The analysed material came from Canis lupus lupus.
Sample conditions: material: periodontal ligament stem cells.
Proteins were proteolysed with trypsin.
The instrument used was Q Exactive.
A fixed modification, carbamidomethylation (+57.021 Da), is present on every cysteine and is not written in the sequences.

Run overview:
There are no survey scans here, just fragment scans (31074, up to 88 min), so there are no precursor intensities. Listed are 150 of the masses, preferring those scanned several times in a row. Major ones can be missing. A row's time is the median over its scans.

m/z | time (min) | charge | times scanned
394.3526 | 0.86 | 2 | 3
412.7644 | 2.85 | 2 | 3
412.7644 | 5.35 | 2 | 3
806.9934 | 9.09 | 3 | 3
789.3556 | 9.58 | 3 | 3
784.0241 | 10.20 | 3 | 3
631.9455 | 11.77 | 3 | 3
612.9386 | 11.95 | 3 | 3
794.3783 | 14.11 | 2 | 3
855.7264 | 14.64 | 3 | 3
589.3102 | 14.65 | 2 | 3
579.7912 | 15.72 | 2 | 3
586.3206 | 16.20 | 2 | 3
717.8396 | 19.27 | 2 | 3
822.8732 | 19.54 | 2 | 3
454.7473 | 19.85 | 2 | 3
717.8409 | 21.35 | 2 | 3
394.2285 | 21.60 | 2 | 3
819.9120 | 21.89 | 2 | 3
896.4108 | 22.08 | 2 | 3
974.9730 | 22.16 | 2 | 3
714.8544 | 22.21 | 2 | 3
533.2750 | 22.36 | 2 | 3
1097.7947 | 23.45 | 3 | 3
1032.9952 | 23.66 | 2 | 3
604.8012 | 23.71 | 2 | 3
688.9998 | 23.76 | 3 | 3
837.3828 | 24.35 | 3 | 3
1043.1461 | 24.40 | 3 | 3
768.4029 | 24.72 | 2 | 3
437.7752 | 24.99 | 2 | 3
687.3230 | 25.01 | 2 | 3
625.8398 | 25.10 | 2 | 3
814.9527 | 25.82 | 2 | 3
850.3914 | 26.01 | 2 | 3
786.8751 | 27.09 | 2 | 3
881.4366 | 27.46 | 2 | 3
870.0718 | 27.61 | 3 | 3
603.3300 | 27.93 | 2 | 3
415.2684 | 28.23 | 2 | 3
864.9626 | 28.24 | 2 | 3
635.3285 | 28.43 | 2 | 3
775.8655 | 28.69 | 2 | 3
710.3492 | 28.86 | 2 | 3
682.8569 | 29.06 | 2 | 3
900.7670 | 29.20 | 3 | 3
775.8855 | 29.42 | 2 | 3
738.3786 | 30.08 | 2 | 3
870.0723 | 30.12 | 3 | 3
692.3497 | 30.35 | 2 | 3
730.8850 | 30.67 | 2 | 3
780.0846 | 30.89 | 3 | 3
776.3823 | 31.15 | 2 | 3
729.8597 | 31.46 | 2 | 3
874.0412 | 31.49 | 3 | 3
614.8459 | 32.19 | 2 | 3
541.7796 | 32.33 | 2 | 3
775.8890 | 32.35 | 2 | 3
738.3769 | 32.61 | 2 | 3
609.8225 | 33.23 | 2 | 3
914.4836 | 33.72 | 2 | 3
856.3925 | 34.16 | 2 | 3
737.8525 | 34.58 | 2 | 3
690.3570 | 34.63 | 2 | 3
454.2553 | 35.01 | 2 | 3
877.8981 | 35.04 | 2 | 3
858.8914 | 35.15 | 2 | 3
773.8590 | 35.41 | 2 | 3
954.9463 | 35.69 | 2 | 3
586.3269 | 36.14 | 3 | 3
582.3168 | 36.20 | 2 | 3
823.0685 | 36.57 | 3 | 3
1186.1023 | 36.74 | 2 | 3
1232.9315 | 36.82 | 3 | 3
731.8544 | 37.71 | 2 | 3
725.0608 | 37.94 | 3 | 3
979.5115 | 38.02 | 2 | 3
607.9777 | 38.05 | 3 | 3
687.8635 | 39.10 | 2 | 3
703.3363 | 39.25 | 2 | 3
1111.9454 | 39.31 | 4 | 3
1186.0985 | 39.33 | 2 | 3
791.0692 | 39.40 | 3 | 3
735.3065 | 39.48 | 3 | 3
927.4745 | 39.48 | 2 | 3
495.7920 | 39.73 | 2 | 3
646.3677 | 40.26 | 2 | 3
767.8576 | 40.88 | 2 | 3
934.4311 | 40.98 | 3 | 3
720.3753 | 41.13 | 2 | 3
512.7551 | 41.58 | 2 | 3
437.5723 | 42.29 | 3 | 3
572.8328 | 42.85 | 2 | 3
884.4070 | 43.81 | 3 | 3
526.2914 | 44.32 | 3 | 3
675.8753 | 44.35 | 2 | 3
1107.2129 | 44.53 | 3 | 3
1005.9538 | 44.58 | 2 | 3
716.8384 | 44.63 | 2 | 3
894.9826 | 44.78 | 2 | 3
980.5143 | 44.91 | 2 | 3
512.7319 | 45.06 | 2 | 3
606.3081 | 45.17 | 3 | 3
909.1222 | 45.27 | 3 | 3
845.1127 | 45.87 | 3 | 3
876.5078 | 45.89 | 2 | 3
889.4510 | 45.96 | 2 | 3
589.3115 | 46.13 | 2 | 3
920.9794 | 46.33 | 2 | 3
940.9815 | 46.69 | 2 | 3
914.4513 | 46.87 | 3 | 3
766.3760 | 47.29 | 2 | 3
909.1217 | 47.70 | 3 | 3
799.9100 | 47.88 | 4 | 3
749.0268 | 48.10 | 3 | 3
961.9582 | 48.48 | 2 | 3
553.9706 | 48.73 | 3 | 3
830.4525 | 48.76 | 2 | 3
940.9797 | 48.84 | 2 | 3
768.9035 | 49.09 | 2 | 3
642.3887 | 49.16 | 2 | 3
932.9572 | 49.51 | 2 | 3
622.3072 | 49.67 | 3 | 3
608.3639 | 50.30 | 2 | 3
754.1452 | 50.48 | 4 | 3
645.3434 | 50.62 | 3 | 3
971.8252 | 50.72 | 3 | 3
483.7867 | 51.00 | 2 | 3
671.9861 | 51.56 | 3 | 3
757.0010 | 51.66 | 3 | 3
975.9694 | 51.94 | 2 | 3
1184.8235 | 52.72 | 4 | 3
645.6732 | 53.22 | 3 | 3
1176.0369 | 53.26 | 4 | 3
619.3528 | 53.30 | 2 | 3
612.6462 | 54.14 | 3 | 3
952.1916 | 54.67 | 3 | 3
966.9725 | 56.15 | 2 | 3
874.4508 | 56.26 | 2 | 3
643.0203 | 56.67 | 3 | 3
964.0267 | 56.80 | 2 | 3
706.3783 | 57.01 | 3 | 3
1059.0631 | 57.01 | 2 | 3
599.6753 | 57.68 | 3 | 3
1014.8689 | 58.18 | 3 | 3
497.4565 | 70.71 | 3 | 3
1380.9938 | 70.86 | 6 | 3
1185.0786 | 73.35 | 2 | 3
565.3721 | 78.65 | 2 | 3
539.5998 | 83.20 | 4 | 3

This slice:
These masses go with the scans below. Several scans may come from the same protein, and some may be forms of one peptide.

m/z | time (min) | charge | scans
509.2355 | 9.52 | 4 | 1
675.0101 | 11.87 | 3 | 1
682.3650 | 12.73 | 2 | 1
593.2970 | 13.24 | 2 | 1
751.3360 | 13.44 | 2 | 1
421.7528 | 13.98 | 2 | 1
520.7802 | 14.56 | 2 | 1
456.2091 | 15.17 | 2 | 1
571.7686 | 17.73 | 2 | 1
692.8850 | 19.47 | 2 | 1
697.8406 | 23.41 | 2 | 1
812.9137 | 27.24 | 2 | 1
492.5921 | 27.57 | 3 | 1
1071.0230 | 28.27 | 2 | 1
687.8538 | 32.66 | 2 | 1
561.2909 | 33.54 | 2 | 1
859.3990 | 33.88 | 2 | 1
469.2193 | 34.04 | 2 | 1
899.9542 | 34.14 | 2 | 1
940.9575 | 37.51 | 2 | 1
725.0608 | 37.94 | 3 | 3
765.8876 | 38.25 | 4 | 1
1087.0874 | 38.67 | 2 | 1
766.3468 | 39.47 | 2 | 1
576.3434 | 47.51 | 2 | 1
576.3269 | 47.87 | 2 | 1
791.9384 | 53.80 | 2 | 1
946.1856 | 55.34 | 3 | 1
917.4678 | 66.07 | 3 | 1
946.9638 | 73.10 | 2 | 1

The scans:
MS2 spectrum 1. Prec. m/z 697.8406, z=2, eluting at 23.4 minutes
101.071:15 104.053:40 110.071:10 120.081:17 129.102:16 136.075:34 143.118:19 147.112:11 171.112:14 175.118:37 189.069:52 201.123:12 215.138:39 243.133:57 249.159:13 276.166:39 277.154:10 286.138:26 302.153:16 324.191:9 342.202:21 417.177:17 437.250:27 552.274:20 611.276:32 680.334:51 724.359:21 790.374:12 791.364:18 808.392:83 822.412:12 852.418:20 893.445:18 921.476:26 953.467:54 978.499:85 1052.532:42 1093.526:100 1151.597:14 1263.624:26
ID: MGLDGLQQDYVR, secure
From: Calcium-transporting ATPase (ATP2C1, A0A8C0RCC6)
Fragment annotation:
101.07 imm Q
104.05 imm M
136.08 imm Y
143.12 internal GL-CO
171.11 internal GL
175.12 y1
189.07 b2
286.14 internal GLD
302.15 b3
417.18 b4
437.25 y3
552.27 y4
680.33 y5
790.37 y6-H2O
791.36 y6-NH3
808.39 y6
921.48 y7
978.50 y8
1093.53 y9
1263.62 y11
Looks chimeric with: ELVVTQLGYDTR, charge 2, m/z 697.37; its peaks: b2 243.13, y2 276.17, b3 342.20, y5 611.28, y6 724.36, y7 852.42, y8 953.47, y9 1052.53, y10 1151.60

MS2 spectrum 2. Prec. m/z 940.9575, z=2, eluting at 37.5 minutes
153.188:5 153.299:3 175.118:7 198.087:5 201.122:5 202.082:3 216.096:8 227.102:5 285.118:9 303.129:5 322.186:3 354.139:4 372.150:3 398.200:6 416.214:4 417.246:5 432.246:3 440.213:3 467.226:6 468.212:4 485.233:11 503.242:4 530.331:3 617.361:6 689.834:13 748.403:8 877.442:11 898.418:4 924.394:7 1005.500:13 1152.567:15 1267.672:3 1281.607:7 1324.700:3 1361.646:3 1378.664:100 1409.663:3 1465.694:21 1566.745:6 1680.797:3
ID: LSNTSPEFQEMSLLER, secure
From: Phosphatidylinositol-3-phosphatase SAC1 (SACM1L, A0A8I3NPR9)
Fragment annotation:
175.12 y1
198.09 internal NT-H2O
201.12 b2
202.08 internal SN
216.10 internal NT
227.10 internal PE
285.12 internal SNT-H2O
303.13 internal SNT
398.20 b4-H2O
416.21 b4
417.25 y3
485.23 b5-H2O
503.24 b5
530.33 y4
617.36 y5
689.83 y11^2
748.40 y6
877.44 y7
1005.50 y8
1152.57 y9
1281.61 y10
1361.65 y11-NH3
1378.66 y11
1465.69 y12
1566.75 y13
1680.80 y14

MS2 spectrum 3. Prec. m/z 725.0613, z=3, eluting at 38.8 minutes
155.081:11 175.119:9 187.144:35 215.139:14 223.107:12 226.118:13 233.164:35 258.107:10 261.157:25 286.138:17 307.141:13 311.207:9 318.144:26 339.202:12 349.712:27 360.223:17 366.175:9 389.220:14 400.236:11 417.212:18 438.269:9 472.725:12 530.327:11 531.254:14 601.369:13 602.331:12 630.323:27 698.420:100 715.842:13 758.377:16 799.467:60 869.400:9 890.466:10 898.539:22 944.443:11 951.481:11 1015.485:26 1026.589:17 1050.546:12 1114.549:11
ID: FLPGYVGGVQEGAVTPAGIVNK, probable
From: 7-dehydrocholesterol reductase (DHCR7, A0A8C0PLQ7)
Fragment annotation:
155.08 internal PG
226.12 internal PAG
233.16 a2
258.11 internal QE
261.16 b2
318.14 internal PGY
339.20 internal PAGI
349.71 y7^2
360.22 y3
400.24 y8^2
417.21 internal PGYV
438.27 internal PAGIV
530.33 y5
531.25 internal PGYVGG
601.37 y6
698.42 y7
799.47 y8
890.47 b9
898.54 y9
1026.59 y11

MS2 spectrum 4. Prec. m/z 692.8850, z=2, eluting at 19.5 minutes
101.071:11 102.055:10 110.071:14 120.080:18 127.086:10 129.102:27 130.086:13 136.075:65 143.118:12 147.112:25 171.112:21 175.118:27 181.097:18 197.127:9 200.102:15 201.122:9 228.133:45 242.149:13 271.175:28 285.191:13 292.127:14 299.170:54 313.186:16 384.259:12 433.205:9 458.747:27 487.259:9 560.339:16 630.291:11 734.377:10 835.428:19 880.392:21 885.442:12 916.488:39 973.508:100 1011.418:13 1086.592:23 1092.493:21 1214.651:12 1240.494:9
ID: VAGAIGPCVSLNVK, secure
From: Protein transport protein SEC23 (SEC23B, A0A8C0TPB4)
Fragment annotation:
129.10 y1-H2O
130.09 y1-NH3
143.12 a2
147.11 y1
171.11 b2
200.10 internal AGA
201.12 internal SL
228.13 b3
242.15 internal GAI
271.18 a4
299.17 b4
313.19 internal AGAI
458.75 y8^2
487.26 y9^2
560.34 y5
916.49 y8
973.51 y9
1086.59 y10
1214.65 y12

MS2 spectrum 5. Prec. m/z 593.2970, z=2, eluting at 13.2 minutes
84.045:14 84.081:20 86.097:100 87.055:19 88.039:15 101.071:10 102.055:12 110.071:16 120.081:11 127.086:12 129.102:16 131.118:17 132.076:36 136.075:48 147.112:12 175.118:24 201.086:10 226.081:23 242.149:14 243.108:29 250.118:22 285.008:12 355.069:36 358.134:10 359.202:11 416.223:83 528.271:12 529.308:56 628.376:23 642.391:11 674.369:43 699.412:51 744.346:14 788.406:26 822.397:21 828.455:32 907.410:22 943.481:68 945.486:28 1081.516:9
ID: NQDEGILPSGR, secure
From: Cytokine receptor-like factor 1 (CRLF1, A0A8C0TL43)
Fragment annotation:
84.05 imm E-H2O
86.10 imm L/I
87.06 a1
88.04 imm D
101.07 imm Q
102.06 imm E
175.12 y1
226.08 b2-NH3
243.11 b2
358.13 b3
416.22 y4
529.31 y5
642.39 y6
699.41 y7
828.46 y8
943.48 y9

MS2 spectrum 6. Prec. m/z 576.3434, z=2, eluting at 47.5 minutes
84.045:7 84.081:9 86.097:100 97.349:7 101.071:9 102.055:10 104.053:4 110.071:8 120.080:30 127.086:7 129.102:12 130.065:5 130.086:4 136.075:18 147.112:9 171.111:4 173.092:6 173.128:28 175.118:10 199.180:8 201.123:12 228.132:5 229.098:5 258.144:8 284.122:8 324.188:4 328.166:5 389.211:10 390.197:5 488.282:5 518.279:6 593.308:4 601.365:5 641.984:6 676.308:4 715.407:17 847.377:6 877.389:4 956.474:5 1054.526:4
ID: (-17.03)-QVIINLVNQK, secure
From: Phosphatidylinositol-3-phosphatase SAC1 (SACM1L, A0A8I3NPR9)
Fragment annotation:
84.05 a1
84.08 imm K-NH3
86.10 imm L/I
101.07 imm Q
129.10 y1-H2O
130.09 y1-NH3
147.11 y1
228.13 internal IN
258.14 y2-NH3
324.19 b3
389.21 y3
488.28 y4
601.37 y5
715.41 y6

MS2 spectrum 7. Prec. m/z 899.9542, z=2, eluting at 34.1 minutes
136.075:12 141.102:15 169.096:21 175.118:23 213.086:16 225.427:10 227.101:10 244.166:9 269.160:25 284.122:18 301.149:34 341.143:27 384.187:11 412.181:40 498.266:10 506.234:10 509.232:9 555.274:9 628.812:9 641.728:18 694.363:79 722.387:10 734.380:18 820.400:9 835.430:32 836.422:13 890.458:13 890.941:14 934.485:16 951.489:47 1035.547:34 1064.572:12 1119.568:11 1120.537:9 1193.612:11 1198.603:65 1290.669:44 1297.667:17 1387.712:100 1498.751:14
ID: APDQPPELPQLDTQHL, secure
From: Nucleobindin-1 (NUCB1, A0A8C0PVG8)
Fragment annotation:
141.10 a2
169.10 b2
213.09 internal PD
227.10 internal PE
269.16 y2
284.12 b3
341.14 internal PDQ
384.19 a4
412.18 b4
498.27 y4
509.23 b5
555.27 internal PQLDT
694.36 y12^2
836.42 y7-H2O
890.94 prec-H2O^2
951.49 y8
1064.57 y9
1193.61 y10
1290.67 y11
1387.71 y12
1498.75 y13-NH3

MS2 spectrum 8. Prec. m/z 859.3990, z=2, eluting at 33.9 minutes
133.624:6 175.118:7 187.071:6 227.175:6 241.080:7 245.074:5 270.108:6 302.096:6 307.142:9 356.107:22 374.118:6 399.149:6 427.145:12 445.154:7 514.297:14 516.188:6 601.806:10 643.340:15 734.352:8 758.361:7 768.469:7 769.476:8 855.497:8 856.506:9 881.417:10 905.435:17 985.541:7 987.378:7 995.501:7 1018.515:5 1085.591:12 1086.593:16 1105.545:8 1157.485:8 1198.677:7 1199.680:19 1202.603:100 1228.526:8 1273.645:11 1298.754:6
ID: EEDAAPSIFDEPLER, secure
From: Leiomodin-1 (LMOD1, A0A8C0R9Q9)
Fragment annotation:
175.12 y1
187.07 internal DA
241.08 b2-H2O
245.07 internal ED
356.11 b3-H2O
374.12 b3
427.15 b4-H2O
445.15 b4
514.30 y4
516.19 b5
601.81 y10^2
643.34 y5
758.36 y6
905.44 y7
1018.52 y8
1105.55 y9
1202.60 y10
1273.65 y11
Looks chimeric with: EASMVITESPAALQLR, charge 2, m/z 858.45; its peaks: y7 768.47, y8 855.50, y10 1085.59, y11 1198.68

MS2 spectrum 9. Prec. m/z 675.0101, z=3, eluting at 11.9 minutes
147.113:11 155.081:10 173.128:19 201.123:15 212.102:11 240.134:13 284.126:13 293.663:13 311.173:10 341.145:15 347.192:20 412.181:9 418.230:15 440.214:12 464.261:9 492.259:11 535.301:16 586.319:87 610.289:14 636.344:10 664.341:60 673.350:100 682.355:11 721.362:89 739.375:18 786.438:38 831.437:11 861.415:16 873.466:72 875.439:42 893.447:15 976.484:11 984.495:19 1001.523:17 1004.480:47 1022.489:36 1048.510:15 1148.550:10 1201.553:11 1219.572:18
ID: EPVRAEGPGEQSLSPAAAEK, secure
From: Leiomodin-1 (LMOD1, A0A8C0R9Q9)
Fragment annotation:
147.11 y1
155.08 internal GP
173.13 internal SL-CO
201.12 internal SL
212.10 internal GPG
240.13 internal PAA
284.13 internal EGP
293.66 y6^2
311.17 internal PAAA
341.15 internal EGPG
347.19 y3
412.18 internal PGEQ
418.23 y4
440.21 internal PAAAE
464.26 b4-H2O
492.26 y10-H2O^2
535.30 b5-H2O
586.32 y6
610.29 b12-H2O^2
664.34 b6-H2O
673.35 y7
682.36 b6
721.36 b7-H2O
739.38 b7
786.44 y8
873.47 y9
875.44 b9-H2O
893.45 b9
984.50 y10-NH3
1001.52 y10
1004.48 b10-H2O
1022.49 b10
1219.57 b12-H2O

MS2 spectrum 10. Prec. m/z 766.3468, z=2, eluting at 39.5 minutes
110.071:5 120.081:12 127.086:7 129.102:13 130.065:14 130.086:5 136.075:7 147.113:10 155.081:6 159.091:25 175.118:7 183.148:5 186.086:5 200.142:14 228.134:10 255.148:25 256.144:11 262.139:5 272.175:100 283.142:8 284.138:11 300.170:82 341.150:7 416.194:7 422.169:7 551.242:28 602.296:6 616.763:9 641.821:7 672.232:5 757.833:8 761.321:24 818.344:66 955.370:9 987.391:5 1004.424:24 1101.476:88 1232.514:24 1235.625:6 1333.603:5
ID: WLMPWGPNQCDK, secure
From: Wnt ligand secretion mediator (WLS, A0A8C0PX27)
Fragment annotation:
127.09 internal GP-CO
129.10 y1-H2O
130.09 y1-NH3
147.11 y1
155.08 internal GP
159.09 imm W
256.14 internal PW-CO
262.14 y2
272.18 a2
284.14 internal PW
300.17 b2
422.17 y3
551.24 y9^2
616.76 y10^2
757.83 prec-NH3^2
761.32 y6
818.34 y7
987.39 y8-NH3
1004.42 y8
1101.48 y9
1232.51 y10

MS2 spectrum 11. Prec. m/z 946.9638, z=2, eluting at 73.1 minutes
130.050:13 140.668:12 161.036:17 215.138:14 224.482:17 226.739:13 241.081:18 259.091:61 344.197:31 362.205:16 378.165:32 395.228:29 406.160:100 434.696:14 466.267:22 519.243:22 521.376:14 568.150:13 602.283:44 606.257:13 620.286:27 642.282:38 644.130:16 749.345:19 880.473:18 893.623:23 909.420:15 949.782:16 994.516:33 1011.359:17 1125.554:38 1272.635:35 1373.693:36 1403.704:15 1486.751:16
ID: EIFEQ(+0.98)PESVVNTMRGR, outside chance; alternatively EIFEQPESVVN(+0.98)TMRGR, outside chance; alternatively EIFEQPESVVNTMRGR as its M+1 isotope, outside chance
Either deamidation, or the instrument picked a heavier isotope.
From: Glutamine--fructose-6-phosphate aminotransferase [isomerizing] 1 (GFPT1, A0A8C0QGU1), if the peptide is right
Fragment annotation for the leading candidate:
215.14 a2
362.21 a3
519.24 b4

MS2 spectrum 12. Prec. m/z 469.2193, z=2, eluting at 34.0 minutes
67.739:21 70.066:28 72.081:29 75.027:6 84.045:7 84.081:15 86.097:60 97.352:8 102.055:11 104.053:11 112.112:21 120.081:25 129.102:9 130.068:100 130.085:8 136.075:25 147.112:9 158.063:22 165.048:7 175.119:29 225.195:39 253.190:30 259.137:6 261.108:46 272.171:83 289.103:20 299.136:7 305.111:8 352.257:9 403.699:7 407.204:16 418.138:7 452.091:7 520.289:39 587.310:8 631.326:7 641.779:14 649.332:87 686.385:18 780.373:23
ID: (+26.02)-MMEIMTR, probable
From: Small ribosomal subunit protein eS1 (RPS3A, A0A8C0QNL8)
Fragment annotation:
84.05 imm E-H2O
86.10 imm L/I
102.06 imm E
104.05 imm M
130.07 a1
158.06 b1
175.12 y1
259.14 y2-NH3
261.11 a2
289.10 b2
407.20 y3
520.29 y4
631.33 y5-H2O
649.33 y5
780.37 y6

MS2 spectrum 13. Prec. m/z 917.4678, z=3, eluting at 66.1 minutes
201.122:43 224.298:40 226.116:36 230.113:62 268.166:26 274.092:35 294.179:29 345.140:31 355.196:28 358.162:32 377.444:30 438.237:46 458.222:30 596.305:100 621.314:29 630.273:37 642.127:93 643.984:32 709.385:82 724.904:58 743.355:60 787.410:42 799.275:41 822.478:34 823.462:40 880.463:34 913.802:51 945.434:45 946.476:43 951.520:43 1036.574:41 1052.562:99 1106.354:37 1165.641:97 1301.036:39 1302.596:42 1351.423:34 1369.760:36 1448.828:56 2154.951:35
ID: TQDLGDITTLEDPSVITEILSAYQK, secure
From: Acetyl-coenzyme A synthetase (A0A8C0SE69)
Fragment annotation:
201.12 internal LS
230.11 b2
345.14 b3
355.20 y6^2
358.16 internal LED
438.24 y3
458.22 b4
596.31 y5
630.27 b6
709.39 y6
724.90 y13^2
743.36 b7
822.48 y7
945.43 b9
951.52 y8
1052.56 y9
1165.64 y10
1302.60 b12
1448.83 y13

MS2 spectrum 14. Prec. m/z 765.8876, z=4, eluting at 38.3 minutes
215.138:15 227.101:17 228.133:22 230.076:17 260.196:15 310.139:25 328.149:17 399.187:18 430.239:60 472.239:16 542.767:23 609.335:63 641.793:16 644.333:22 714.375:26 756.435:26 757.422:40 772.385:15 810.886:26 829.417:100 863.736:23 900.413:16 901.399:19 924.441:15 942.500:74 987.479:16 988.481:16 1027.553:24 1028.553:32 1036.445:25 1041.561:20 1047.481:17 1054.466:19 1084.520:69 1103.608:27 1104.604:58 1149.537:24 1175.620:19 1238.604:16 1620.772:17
ID: LGTAEIEDAMANHPAVPETAVIGYPHDIK as its M+1 isotope, probable
From: Acetyl-coenzyme A synthetase (A0A8C0SE69)
Fragment annotation:
260.20 y2
310.14 internal PET-H2O
328.15 internal PET
399.19 internal PETA
472.24 b5
609.34 y5
714.38 b7
772.39 y6
810.89 b16^2
829.42 y7
942.50 y8
1041.56 y9
1620.77 b16

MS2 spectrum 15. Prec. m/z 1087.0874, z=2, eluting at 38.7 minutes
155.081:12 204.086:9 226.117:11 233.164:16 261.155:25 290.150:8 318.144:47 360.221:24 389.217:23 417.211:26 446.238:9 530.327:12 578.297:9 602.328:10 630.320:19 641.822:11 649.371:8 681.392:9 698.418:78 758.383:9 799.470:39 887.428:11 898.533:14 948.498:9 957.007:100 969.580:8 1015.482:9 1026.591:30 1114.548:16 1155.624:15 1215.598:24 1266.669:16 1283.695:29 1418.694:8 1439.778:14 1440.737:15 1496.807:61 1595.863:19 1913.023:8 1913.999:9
Same neutral mass as scan 3, at another charge and at about the same time. Recurring here: scan 3's b2, y3, y5, y7, y8, y9 and y11.
ID: FLPGYVGGVQEGAVTPAGIVNK, secure
From: 7-dehydrocholesterol reductase (DHCR7, A0A8C0PLQ7)
Fragment annotation:
155.08 internal PG
226.12 internal PAG
233.16 a2
261.16 b2
318.14 internal PGY
360.22 y3
417.21 internal PGYV
530.33 y5
578.30 b5
681.39 y7-NH3
698.42 y7
799.47 y8
898.53 y9
948.50 y20-NH3^2
957.01 y20^2
969.58 y10
1026.59 y11
1155.62 y12
1266.67 y13-NH3
1283.70 y13
1439.78 y15
1496.81 y16
1595.86 y17
1913.02 b20

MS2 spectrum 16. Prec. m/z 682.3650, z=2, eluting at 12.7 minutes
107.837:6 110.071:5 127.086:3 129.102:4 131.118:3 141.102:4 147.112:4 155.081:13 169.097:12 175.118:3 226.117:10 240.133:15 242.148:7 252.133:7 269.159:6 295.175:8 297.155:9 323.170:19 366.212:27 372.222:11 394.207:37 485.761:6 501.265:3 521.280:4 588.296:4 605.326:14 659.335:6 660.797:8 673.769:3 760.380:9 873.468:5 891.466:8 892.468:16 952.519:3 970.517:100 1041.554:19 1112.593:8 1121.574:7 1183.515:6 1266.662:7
ID: PGPAAPLTASEGPAK, secure
From: Leiomodin-1 (LMOD1, A0A8C0R9Q9)
Fragment annotation:
127.09 a2
129.10 y1-H2O
141.10 internal PA-CO
147.11 y1
155.08 b2
169.10 internal PA
226.12 internal GPA
240.13 internal PAA
252.13 b3
295.18 a4
297.16 internal GPAA
323.17 b4
366.21 a5
372.22 y4
394.21 b5
485.76 y10^2
501.27 y5
521.28 y11^2
588.30 y6
605.33 y13^2
659.34 y7
760.38 y8
873.47 y9
970.52 y10
1041.55 y11
1112.59 y12
1266.66 y14

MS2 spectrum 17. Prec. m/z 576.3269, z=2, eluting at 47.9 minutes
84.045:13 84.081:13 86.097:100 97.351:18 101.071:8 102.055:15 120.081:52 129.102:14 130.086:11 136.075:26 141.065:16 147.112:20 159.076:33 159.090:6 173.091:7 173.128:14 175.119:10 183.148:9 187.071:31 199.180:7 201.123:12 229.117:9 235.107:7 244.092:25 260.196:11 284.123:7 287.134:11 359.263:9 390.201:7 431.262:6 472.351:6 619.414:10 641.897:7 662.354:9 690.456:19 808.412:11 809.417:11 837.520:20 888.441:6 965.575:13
ID: GEGAFAFIVLK, secure
From: Acetyl-coenzyme A synthetase (A0A8C0SE69)
Fragment annotation:
84.05 imm E-H2O
84.08 imm K-NH3
86.10 imm L/I
102.06 imm E
120.08 imm F
129.10 y1-H2O
130.09 y1-NH3
147.11 y1
159.08 a2
187.07 b2
244.09 b3
260.20 y2
359.26 y3
431.26 internal AFIV
472.35 y4
619.41 y5
690.46 y6
837.52 y7
965.58 y9

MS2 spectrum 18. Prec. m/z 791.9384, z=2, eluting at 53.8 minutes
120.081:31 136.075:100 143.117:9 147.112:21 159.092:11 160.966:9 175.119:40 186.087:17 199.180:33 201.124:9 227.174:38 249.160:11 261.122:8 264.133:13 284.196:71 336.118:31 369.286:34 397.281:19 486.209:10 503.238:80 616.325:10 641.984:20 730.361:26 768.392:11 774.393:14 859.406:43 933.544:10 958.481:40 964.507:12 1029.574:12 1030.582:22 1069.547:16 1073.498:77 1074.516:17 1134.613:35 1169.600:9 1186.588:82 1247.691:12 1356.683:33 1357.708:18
ID: LLGILDVENIPCAR, secure
From: Cytochrome c oxidase assembly protein COX20, mitochondrial (COX20, A0A8P0TD66)
Fragment annotation:
175.12 y1
199.18 a2
227.17 b2
284.20 b3
369.29 a4
397.28 b4
486.21 y4-NH3
503.24 y4
616.33 y5
730.36 y6
859.41 y7
958.48 y8
1073.50 y9
1186.59 y10
1356.68 y12

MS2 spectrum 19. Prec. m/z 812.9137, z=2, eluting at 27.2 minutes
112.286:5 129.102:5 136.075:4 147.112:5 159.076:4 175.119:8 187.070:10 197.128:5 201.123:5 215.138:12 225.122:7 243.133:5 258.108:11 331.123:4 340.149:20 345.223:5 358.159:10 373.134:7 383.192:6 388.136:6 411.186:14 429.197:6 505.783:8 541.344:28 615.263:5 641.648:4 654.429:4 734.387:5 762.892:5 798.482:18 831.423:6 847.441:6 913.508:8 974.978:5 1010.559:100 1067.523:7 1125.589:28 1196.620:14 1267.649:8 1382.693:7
ID: ELDAADPDGSIPVGLR, secure
From: Leiomodin-1 (LMOD1, A0A8C0R9Q9)
Fragment annotation:
159.08 internal DA-CO
175.12 y1
187.07 internal DA
197.13 internal PV
201.12 internal SI
215.14 a2
225.12 b2-H2O
243.13 b2
258.11 internal DAA
340.15 b3-H2O
345.22 y3
358.16 b3
373.13 internal DAAD
411.19 b4-H2O
429.20 b4
505.78 y10^2
541.34 y5
615.26 b6
654.43 y6
798.48 y8
913.51 y9
1010.56 y10
1125.59 y11
1196.62 y12
1267.65 y13
1382.69 y14

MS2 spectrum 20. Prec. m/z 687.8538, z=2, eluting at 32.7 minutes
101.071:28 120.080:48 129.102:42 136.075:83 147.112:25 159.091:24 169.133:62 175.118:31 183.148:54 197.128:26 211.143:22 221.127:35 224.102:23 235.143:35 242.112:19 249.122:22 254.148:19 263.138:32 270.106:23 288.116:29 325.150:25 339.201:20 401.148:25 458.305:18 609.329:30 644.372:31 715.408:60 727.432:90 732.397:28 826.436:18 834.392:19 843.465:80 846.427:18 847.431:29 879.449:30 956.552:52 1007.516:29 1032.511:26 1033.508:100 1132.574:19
ID: EGTMLQAADAVLR, secure
From: Pentraxin-related protein PTX3 (PTX3, A0A8I3PGJ4)
Fragment annotation:
101.07 imm Q
175.12 y1
270.11 b3-H2O
288.12 b3
401.15 b4-H2O
458.31 y4
644.37 y6
715.41 y7
826.44 y8-NH3
843.47 y8
956.55 y9

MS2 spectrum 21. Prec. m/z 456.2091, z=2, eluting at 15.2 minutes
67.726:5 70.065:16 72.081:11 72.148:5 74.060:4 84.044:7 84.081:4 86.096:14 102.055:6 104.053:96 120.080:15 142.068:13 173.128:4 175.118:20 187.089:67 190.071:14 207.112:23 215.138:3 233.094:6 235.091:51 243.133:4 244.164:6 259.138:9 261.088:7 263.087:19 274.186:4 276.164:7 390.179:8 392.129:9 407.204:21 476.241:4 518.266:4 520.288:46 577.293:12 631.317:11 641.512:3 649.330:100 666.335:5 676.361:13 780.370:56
Against scan 12, this peptide measures about 26.02 Da lighter. Recurring here: scan 12's y1, y3, y4, y5 and y6. Shifted by that mass: that scan's b2 to 263.09.
ID: MMEIMTR, secure
From: Small ribosomal subunit protein eS1 (RPS3A, A0A8C0QNL8)
Fragment annotation:
74.06 imm T
84.04 imm E-H2O
86.10 imm L/I
102.06 imm E
104.05 imm M
175.12 y1
215.14 internal EI-CO
233.09 internal MT
235.09 a2
243.13 internal EI
259.14 y2-NH3
261.09 internal ME
263.09 b2
276.16 y2
390.18 y3-NH3
392.13 b3
407.20 y3
520.29 y4
631.32 y5-H2O
649.33 y5
780.37 y6

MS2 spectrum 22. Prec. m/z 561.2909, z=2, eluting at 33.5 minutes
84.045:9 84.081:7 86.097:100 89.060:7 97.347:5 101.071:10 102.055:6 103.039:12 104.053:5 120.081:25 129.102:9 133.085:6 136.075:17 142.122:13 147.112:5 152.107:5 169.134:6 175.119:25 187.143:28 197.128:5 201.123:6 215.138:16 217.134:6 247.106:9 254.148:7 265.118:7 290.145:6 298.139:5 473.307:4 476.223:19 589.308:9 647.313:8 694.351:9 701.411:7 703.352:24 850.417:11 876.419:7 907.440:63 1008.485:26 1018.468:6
ID: LTGFNIWDR, secure
From: Pentraxin-related protein PTX3 (PTX3, A0A8I3PGJ4)
Fragment annotation:
86.10 imm L/I
120.08 imm F
175.12 y1
187.14 a2
197.13 b2-H2O
215.14 b2
254.15 b3-H2O
290.15 y2
476.22 y3
589.31 y4
703.35 y5
850.42 y6
907.44 y7
1008.49 y8

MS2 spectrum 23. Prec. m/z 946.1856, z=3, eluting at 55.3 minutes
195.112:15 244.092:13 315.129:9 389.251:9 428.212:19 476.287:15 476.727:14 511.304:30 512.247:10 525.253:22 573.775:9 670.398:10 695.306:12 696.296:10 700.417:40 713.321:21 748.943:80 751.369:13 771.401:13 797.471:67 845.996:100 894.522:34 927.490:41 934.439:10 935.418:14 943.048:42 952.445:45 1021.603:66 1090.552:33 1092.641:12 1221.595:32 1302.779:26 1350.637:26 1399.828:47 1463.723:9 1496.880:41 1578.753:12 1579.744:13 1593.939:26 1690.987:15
ID: NSPQTGGAPAAPPPPPPPLAPPLLPDTLR, probable
From: Leiomodin-1 (LMOD1, A0A8C0R9Q9)
Fragment annotation:
195.11 internal PP
389.25 y3
476.29 internal PPPLA
511.30 y9^2
512.25 internal PQTGGA
695.31 b8-H2O
696.30 b8-NH3
700.42 y13^2
713.32 b8
748.94 y14^2
797.47 y15^2
846.00 y16^2
894.52 y17^2
934.44 b11-H2O
935.42 b11-NH3
943.05 y18^2
952.45 b11
1021.60 y9
1092.64 y10
1302.78 y12
1399.83 y13
1496.88 y14
1593.94 y15
1690.99 y16
Looks chimeric with: IAQDLEMYGVNYFSIK, charge 2, m/z 945.98; its peaks: b4 428.21, y6 771.40, y8 927.49, y9 1090.55, y10 1221.60, y11 1350.64, y12 1463.72, y13 1578.75

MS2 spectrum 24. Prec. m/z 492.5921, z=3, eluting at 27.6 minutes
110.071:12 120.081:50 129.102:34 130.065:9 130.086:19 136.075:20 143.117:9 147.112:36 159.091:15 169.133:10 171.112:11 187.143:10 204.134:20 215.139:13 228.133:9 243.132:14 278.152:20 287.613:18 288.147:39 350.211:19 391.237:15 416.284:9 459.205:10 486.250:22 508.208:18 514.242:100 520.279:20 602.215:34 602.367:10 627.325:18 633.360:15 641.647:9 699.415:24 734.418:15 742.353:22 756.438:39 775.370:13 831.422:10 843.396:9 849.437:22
ID: RMPELDTLEIMK, secure
From: Pyruvate dehydrogenase phosphatase regulatory subunit, mitochondrial (A0A8C0SNG9)
Fragment annotation:
129.10 y1-H2O
130.09 y1-NH3
147.11 y1
187.14 internal TL-CO
215.14 internal TL
243.13 internal EL
278.15 y2
288.15 b2
391.24 y3
459.21 internal ELDT
486.25 a4
514.24 b4
520.28 y4
627.33 b5
633.36 y5
734.42 y6
742.35 b6
831.42 y7-H2O
843.40 b7
849.44 y7

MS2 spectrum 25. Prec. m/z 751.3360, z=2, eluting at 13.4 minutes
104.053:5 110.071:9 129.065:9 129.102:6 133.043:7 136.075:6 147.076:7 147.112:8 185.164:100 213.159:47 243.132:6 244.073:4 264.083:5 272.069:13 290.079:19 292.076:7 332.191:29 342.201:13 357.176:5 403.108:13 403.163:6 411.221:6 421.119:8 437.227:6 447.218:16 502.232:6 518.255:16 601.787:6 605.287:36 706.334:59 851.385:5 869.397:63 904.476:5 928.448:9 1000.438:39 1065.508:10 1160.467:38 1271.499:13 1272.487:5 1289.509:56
ID: VIECMYTSADGQK, secure
From: 7-dehydrocholesterol reductase (DHCR7, A0A8C0PLQ7)
Fragment annotation:
104.05 imm M
129.10 y1-H2O
133.04 imm C(cam)
136.08 imm Y
147.11 y1
185.16 a2
213.16 b2
243.13 internal IE
264.08 internal CM-CO
272.07 internal EC-H2O
290.08 internal EC
292.08 internal CM
332.19 y3
342.20 b3
403.11 internal ECM-H2O
403.16 internal IEC
421.12 internal ECM
447.22 y4
502.23 b4
518.26 y5
605.29 y6
706.33 y7
851.39 y8-H2O
869.40 y8
1000.44 y9
1160.47 y10
1271.50 y11-H2O
1272.49 y11-NH3
1289.51 y11

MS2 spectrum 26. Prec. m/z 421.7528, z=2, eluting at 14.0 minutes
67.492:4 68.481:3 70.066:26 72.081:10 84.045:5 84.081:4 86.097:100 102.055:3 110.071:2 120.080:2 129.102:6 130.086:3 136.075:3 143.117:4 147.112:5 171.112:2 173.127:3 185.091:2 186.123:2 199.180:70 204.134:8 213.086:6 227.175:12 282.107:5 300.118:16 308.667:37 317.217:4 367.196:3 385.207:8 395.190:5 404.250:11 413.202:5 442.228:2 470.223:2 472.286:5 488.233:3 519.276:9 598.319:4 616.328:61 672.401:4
ID: LIPDSIGK, probable
From: Small ribosomal subunit protein eS1 (RPS3A, A0A8C0QNL8)
Fragment annotation:
70.07 imm P
84.08 imm K-NH3
86.10 imm L/I
129.10 y1-H2O
130.09 y1-NH3
143.12 internal IG-CO
147.11 y1
171.11 internal IG
185.09 internal PD-CO
186.12 y2-H2O
199.18 a2
204.13 y2
213.09 internal PD
227.18 b2
282.11 internal PDS-H2O
300.12 internal PDS
308.67 y6^2
317.22 y3
404.25 y4
413.20 internal IPDS
470.22 internal PDSIG
519.28 y5
598.32 y6-H2O
616.33 y6

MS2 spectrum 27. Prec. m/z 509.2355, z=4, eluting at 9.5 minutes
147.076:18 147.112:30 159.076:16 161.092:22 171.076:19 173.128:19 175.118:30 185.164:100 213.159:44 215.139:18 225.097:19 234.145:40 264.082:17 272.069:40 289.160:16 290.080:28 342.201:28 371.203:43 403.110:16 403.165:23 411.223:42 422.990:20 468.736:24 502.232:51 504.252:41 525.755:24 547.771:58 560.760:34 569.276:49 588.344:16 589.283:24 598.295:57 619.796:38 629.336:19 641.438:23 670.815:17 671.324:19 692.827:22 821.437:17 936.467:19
ID: no reliable match

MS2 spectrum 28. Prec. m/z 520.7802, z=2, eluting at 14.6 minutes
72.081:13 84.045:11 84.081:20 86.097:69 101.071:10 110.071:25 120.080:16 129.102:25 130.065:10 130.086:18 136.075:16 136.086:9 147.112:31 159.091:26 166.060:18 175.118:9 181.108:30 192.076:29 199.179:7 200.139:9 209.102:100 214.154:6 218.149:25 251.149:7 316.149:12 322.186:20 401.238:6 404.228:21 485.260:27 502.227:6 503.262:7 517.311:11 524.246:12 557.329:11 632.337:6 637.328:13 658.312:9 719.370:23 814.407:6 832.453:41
ID: AHLSDIWAK, secure
From: 7-dehydrocholesterol reductase (DHCR7, A0A8C0PLQ7)
Fragment annotation:
84.08 imm K-NH3
86.10 imm L/I
110.07 imm H
129.10 y1-H2O
130.09 y1-NH3
147.11 y1
159.09 imm W
181.11 a2
200.14 y2-H2O
209.10 b2
218.15 y2
251.15 internal HL
316.15 internal LSD
322.19 b3
404.23 y3
485.26 y8^2
502.23 internal SDIW
517.31 y4
524.25 b5
632.34 y5
637.33 b6
719.37 y6
832.45 y7

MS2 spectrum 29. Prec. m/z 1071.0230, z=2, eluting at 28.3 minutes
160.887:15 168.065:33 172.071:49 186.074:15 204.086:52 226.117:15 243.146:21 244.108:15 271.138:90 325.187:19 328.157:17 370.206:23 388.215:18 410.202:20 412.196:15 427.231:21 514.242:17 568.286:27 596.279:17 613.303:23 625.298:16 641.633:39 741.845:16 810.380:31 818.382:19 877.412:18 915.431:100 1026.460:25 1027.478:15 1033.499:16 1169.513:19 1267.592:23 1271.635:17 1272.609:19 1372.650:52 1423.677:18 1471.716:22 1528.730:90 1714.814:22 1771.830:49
ID: GNVVGWGVTEVQPHGGAQYVS, probable
From: Pentraxin-related protein PTX3 (PTX3, A0A8I3PGJ4)
Fragment annotation:
172.07 b2
226.12 internal QP
243.15 a3
244.11 internal GW
271.14 b3
325.19 internal VQP
370.21 b4
410.20 b5-NH3
427.23 b5
596.28 b6-NH3
613.30 b6
818.38 y8
877.41 y17-H2O^2
915.43 y9
1026.46 y10-NH3
1033.50 y20-H2O^2
1372.65 y13
1471.72 y14
1528.73 y15
1714.81 y16
1771.83 y17

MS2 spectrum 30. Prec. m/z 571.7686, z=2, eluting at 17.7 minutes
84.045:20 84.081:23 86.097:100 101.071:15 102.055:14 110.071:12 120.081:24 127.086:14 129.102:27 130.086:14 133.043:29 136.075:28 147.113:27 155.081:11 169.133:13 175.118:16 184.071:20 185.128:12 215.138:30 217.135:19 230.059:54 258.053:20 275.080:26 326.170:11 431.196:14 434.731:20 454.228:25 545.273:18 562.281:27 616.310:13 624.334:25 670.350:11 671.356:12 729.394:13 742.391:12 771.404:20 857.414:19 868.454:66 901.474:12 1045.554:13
ID: CNPFGIYGSK, secure
From: Cytokine receptor-like factor 1 (CRLF1, A0A8C0TL43)
Fragment annotation:
84.08 imm K-NH3
86.10 imm L/I
120.08 imm F
129.10 y1-H2O
130.09 y1-NH3
133.04 a1
136.08 imm Y
147.11 y1
258.05 b2-NH3
275.08 b2
434.73 y8^2
454.23 y4
624.33 y6
771.40 y7
868.45 y8

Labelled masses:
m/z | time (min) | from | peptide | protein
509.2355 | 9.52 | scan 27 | no label | -
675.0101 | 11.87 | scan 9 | EPVRAEGPGEQSLSPAAAEK | LMOD1
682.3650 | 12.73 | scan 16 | PGPAAPLTASEGPAK | LMOD1
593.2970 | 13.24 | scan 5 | NQDEGILPSGR | CRLF1
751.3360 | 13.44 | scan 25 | VIECMYTSADGQK | DHCR7
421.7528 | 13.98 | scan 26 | LIPDSIGK | RPS3A
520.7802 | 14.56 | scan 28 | AHLSDIWAK | DHCR7
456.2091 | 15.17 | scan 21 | MMEIMTR | RPS3A
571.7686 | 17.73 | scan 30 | CNPFGIYGSK | CRLF1
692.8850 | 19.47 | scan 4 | VAGAIGPCVSLNVK | SEC23B
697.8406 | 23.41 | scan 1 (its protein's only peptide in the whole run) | MGLDGLQQDYVR | ATP2C1 (rests on one peptide)
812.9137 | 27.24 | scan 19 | ELDAADPDGSIPVGLR | LMOD1
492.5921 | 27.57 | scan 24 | RMPELDTLEIMK | Pyruvate dehydrogenase phosphatase regulatory subunit, mitochondrial (A0A8C0SNG9)
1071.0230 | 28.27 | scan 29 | GNVVGWGVTEVQPHGGAQYVS | PTX3
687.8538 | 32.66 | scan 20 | EGTMLQAADAVLR | PTX3
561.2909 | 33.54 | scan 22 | LTGFNIWDR | PTX3
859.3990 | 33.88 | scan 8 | EEDAAPSIFDEPLER | LMOD1
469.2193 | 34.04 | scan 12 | (+26.02)-MMEIMTR | RPS3A
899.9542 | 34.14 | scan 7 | APDQPPELPQLDTQHL | NUCB1
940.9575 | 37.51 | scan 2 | LSNTSPEFQEMSLLER | SACM1L
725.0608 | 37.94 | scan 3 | FLPGYVGGVQEGAVTPAGIVNK | DHCR7
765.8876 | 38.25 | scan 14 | LGTAEIEDAMANHPAVPETAVIGYPHDIK as its M+1 isotope | Acetyl-coenzyme A synthetase (A0A8C0SE69)
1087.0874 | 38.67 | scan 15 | FLPGYVGGVQEGAVTPAGIVNK | DHCR7
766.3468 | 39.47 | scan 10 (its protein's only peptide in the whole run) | WLMPWGPNQCDK | WLS (rests on one peptide)
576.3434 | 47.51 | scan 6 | (-17.03)-QVIINLVNQK | SACM1L
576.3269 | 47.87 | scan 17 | GEGAFAFIVLK | Acetyl-coenzyme A synthetase (A0A8C0SE69)
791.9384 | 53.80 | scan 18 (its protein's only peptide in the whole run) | LLGILDVENIPCAR | COX20 (rests on one peptide)
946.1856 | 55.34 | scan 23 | NSPQTGGAPAAPPPPPPPLAPPLLPDTLR | LMOD1
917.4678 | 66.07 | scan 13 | TQDLGDITTLEDPSVITEILSAYQK | Acetyl-coenzyme A synthetase (A0A8C0SE69)
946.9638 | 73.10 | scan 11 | EIFEQ(+0.98)PESVVNTMRGR (only a guess) | GFPT1, if the peptide is right

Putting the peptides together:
- Scans 2 and 6: 2 peptides of Phosphatidylinositol-3-phosphatase SAC1 (SACM1L, A0A8I3NPR9). These scans cover residues 146-161 and 302-311 of its 608 residues.
- Scans 3, 15, 25 and 28: 3 peptides of 7-dehydrocholesterol reductase (DHCR7, A0A8C0PLQ7). These scans cover residues 80-88, 121-142 and 377-389 of its 475 residues.
- Scans 5 and 30: 2 peptides of Cytokine receptor-like factor 1 (CRLF1, A0A8C0TL43). These scans cover residues 312-321 and 402-412 of its 449 residues.
- Scans 8, 9, 16, 19 and 23: 5 peptides of Leiomodin-1 (LMOD1, A0A8C0R9Q9). These scans cover residues 35-50, 253-302 and 502-530 of its 579 residues.
- Scans 12, 21 and 26: 2 peptides of Small ribosomal subunit protein eS1 (RPS3A, A0A8C0QNL8). These scans cover residues 174-180 and 194-201 of its 270 residues.
- Scans 13, 14 and 17: 3 peptides of Acetyl-coenzyme A synthetase (A0A8C0SE69). These scans cover residues 736-775 and 832-856 of its 865 residues.
- Scans 20, 22 and 29: 3 peptides of Pentraxin-related protein PTX3 (PTX3, A0A8I3PGJ4). These scans cover residues 435-447, 661-669 and 689-709 of its 709 residues.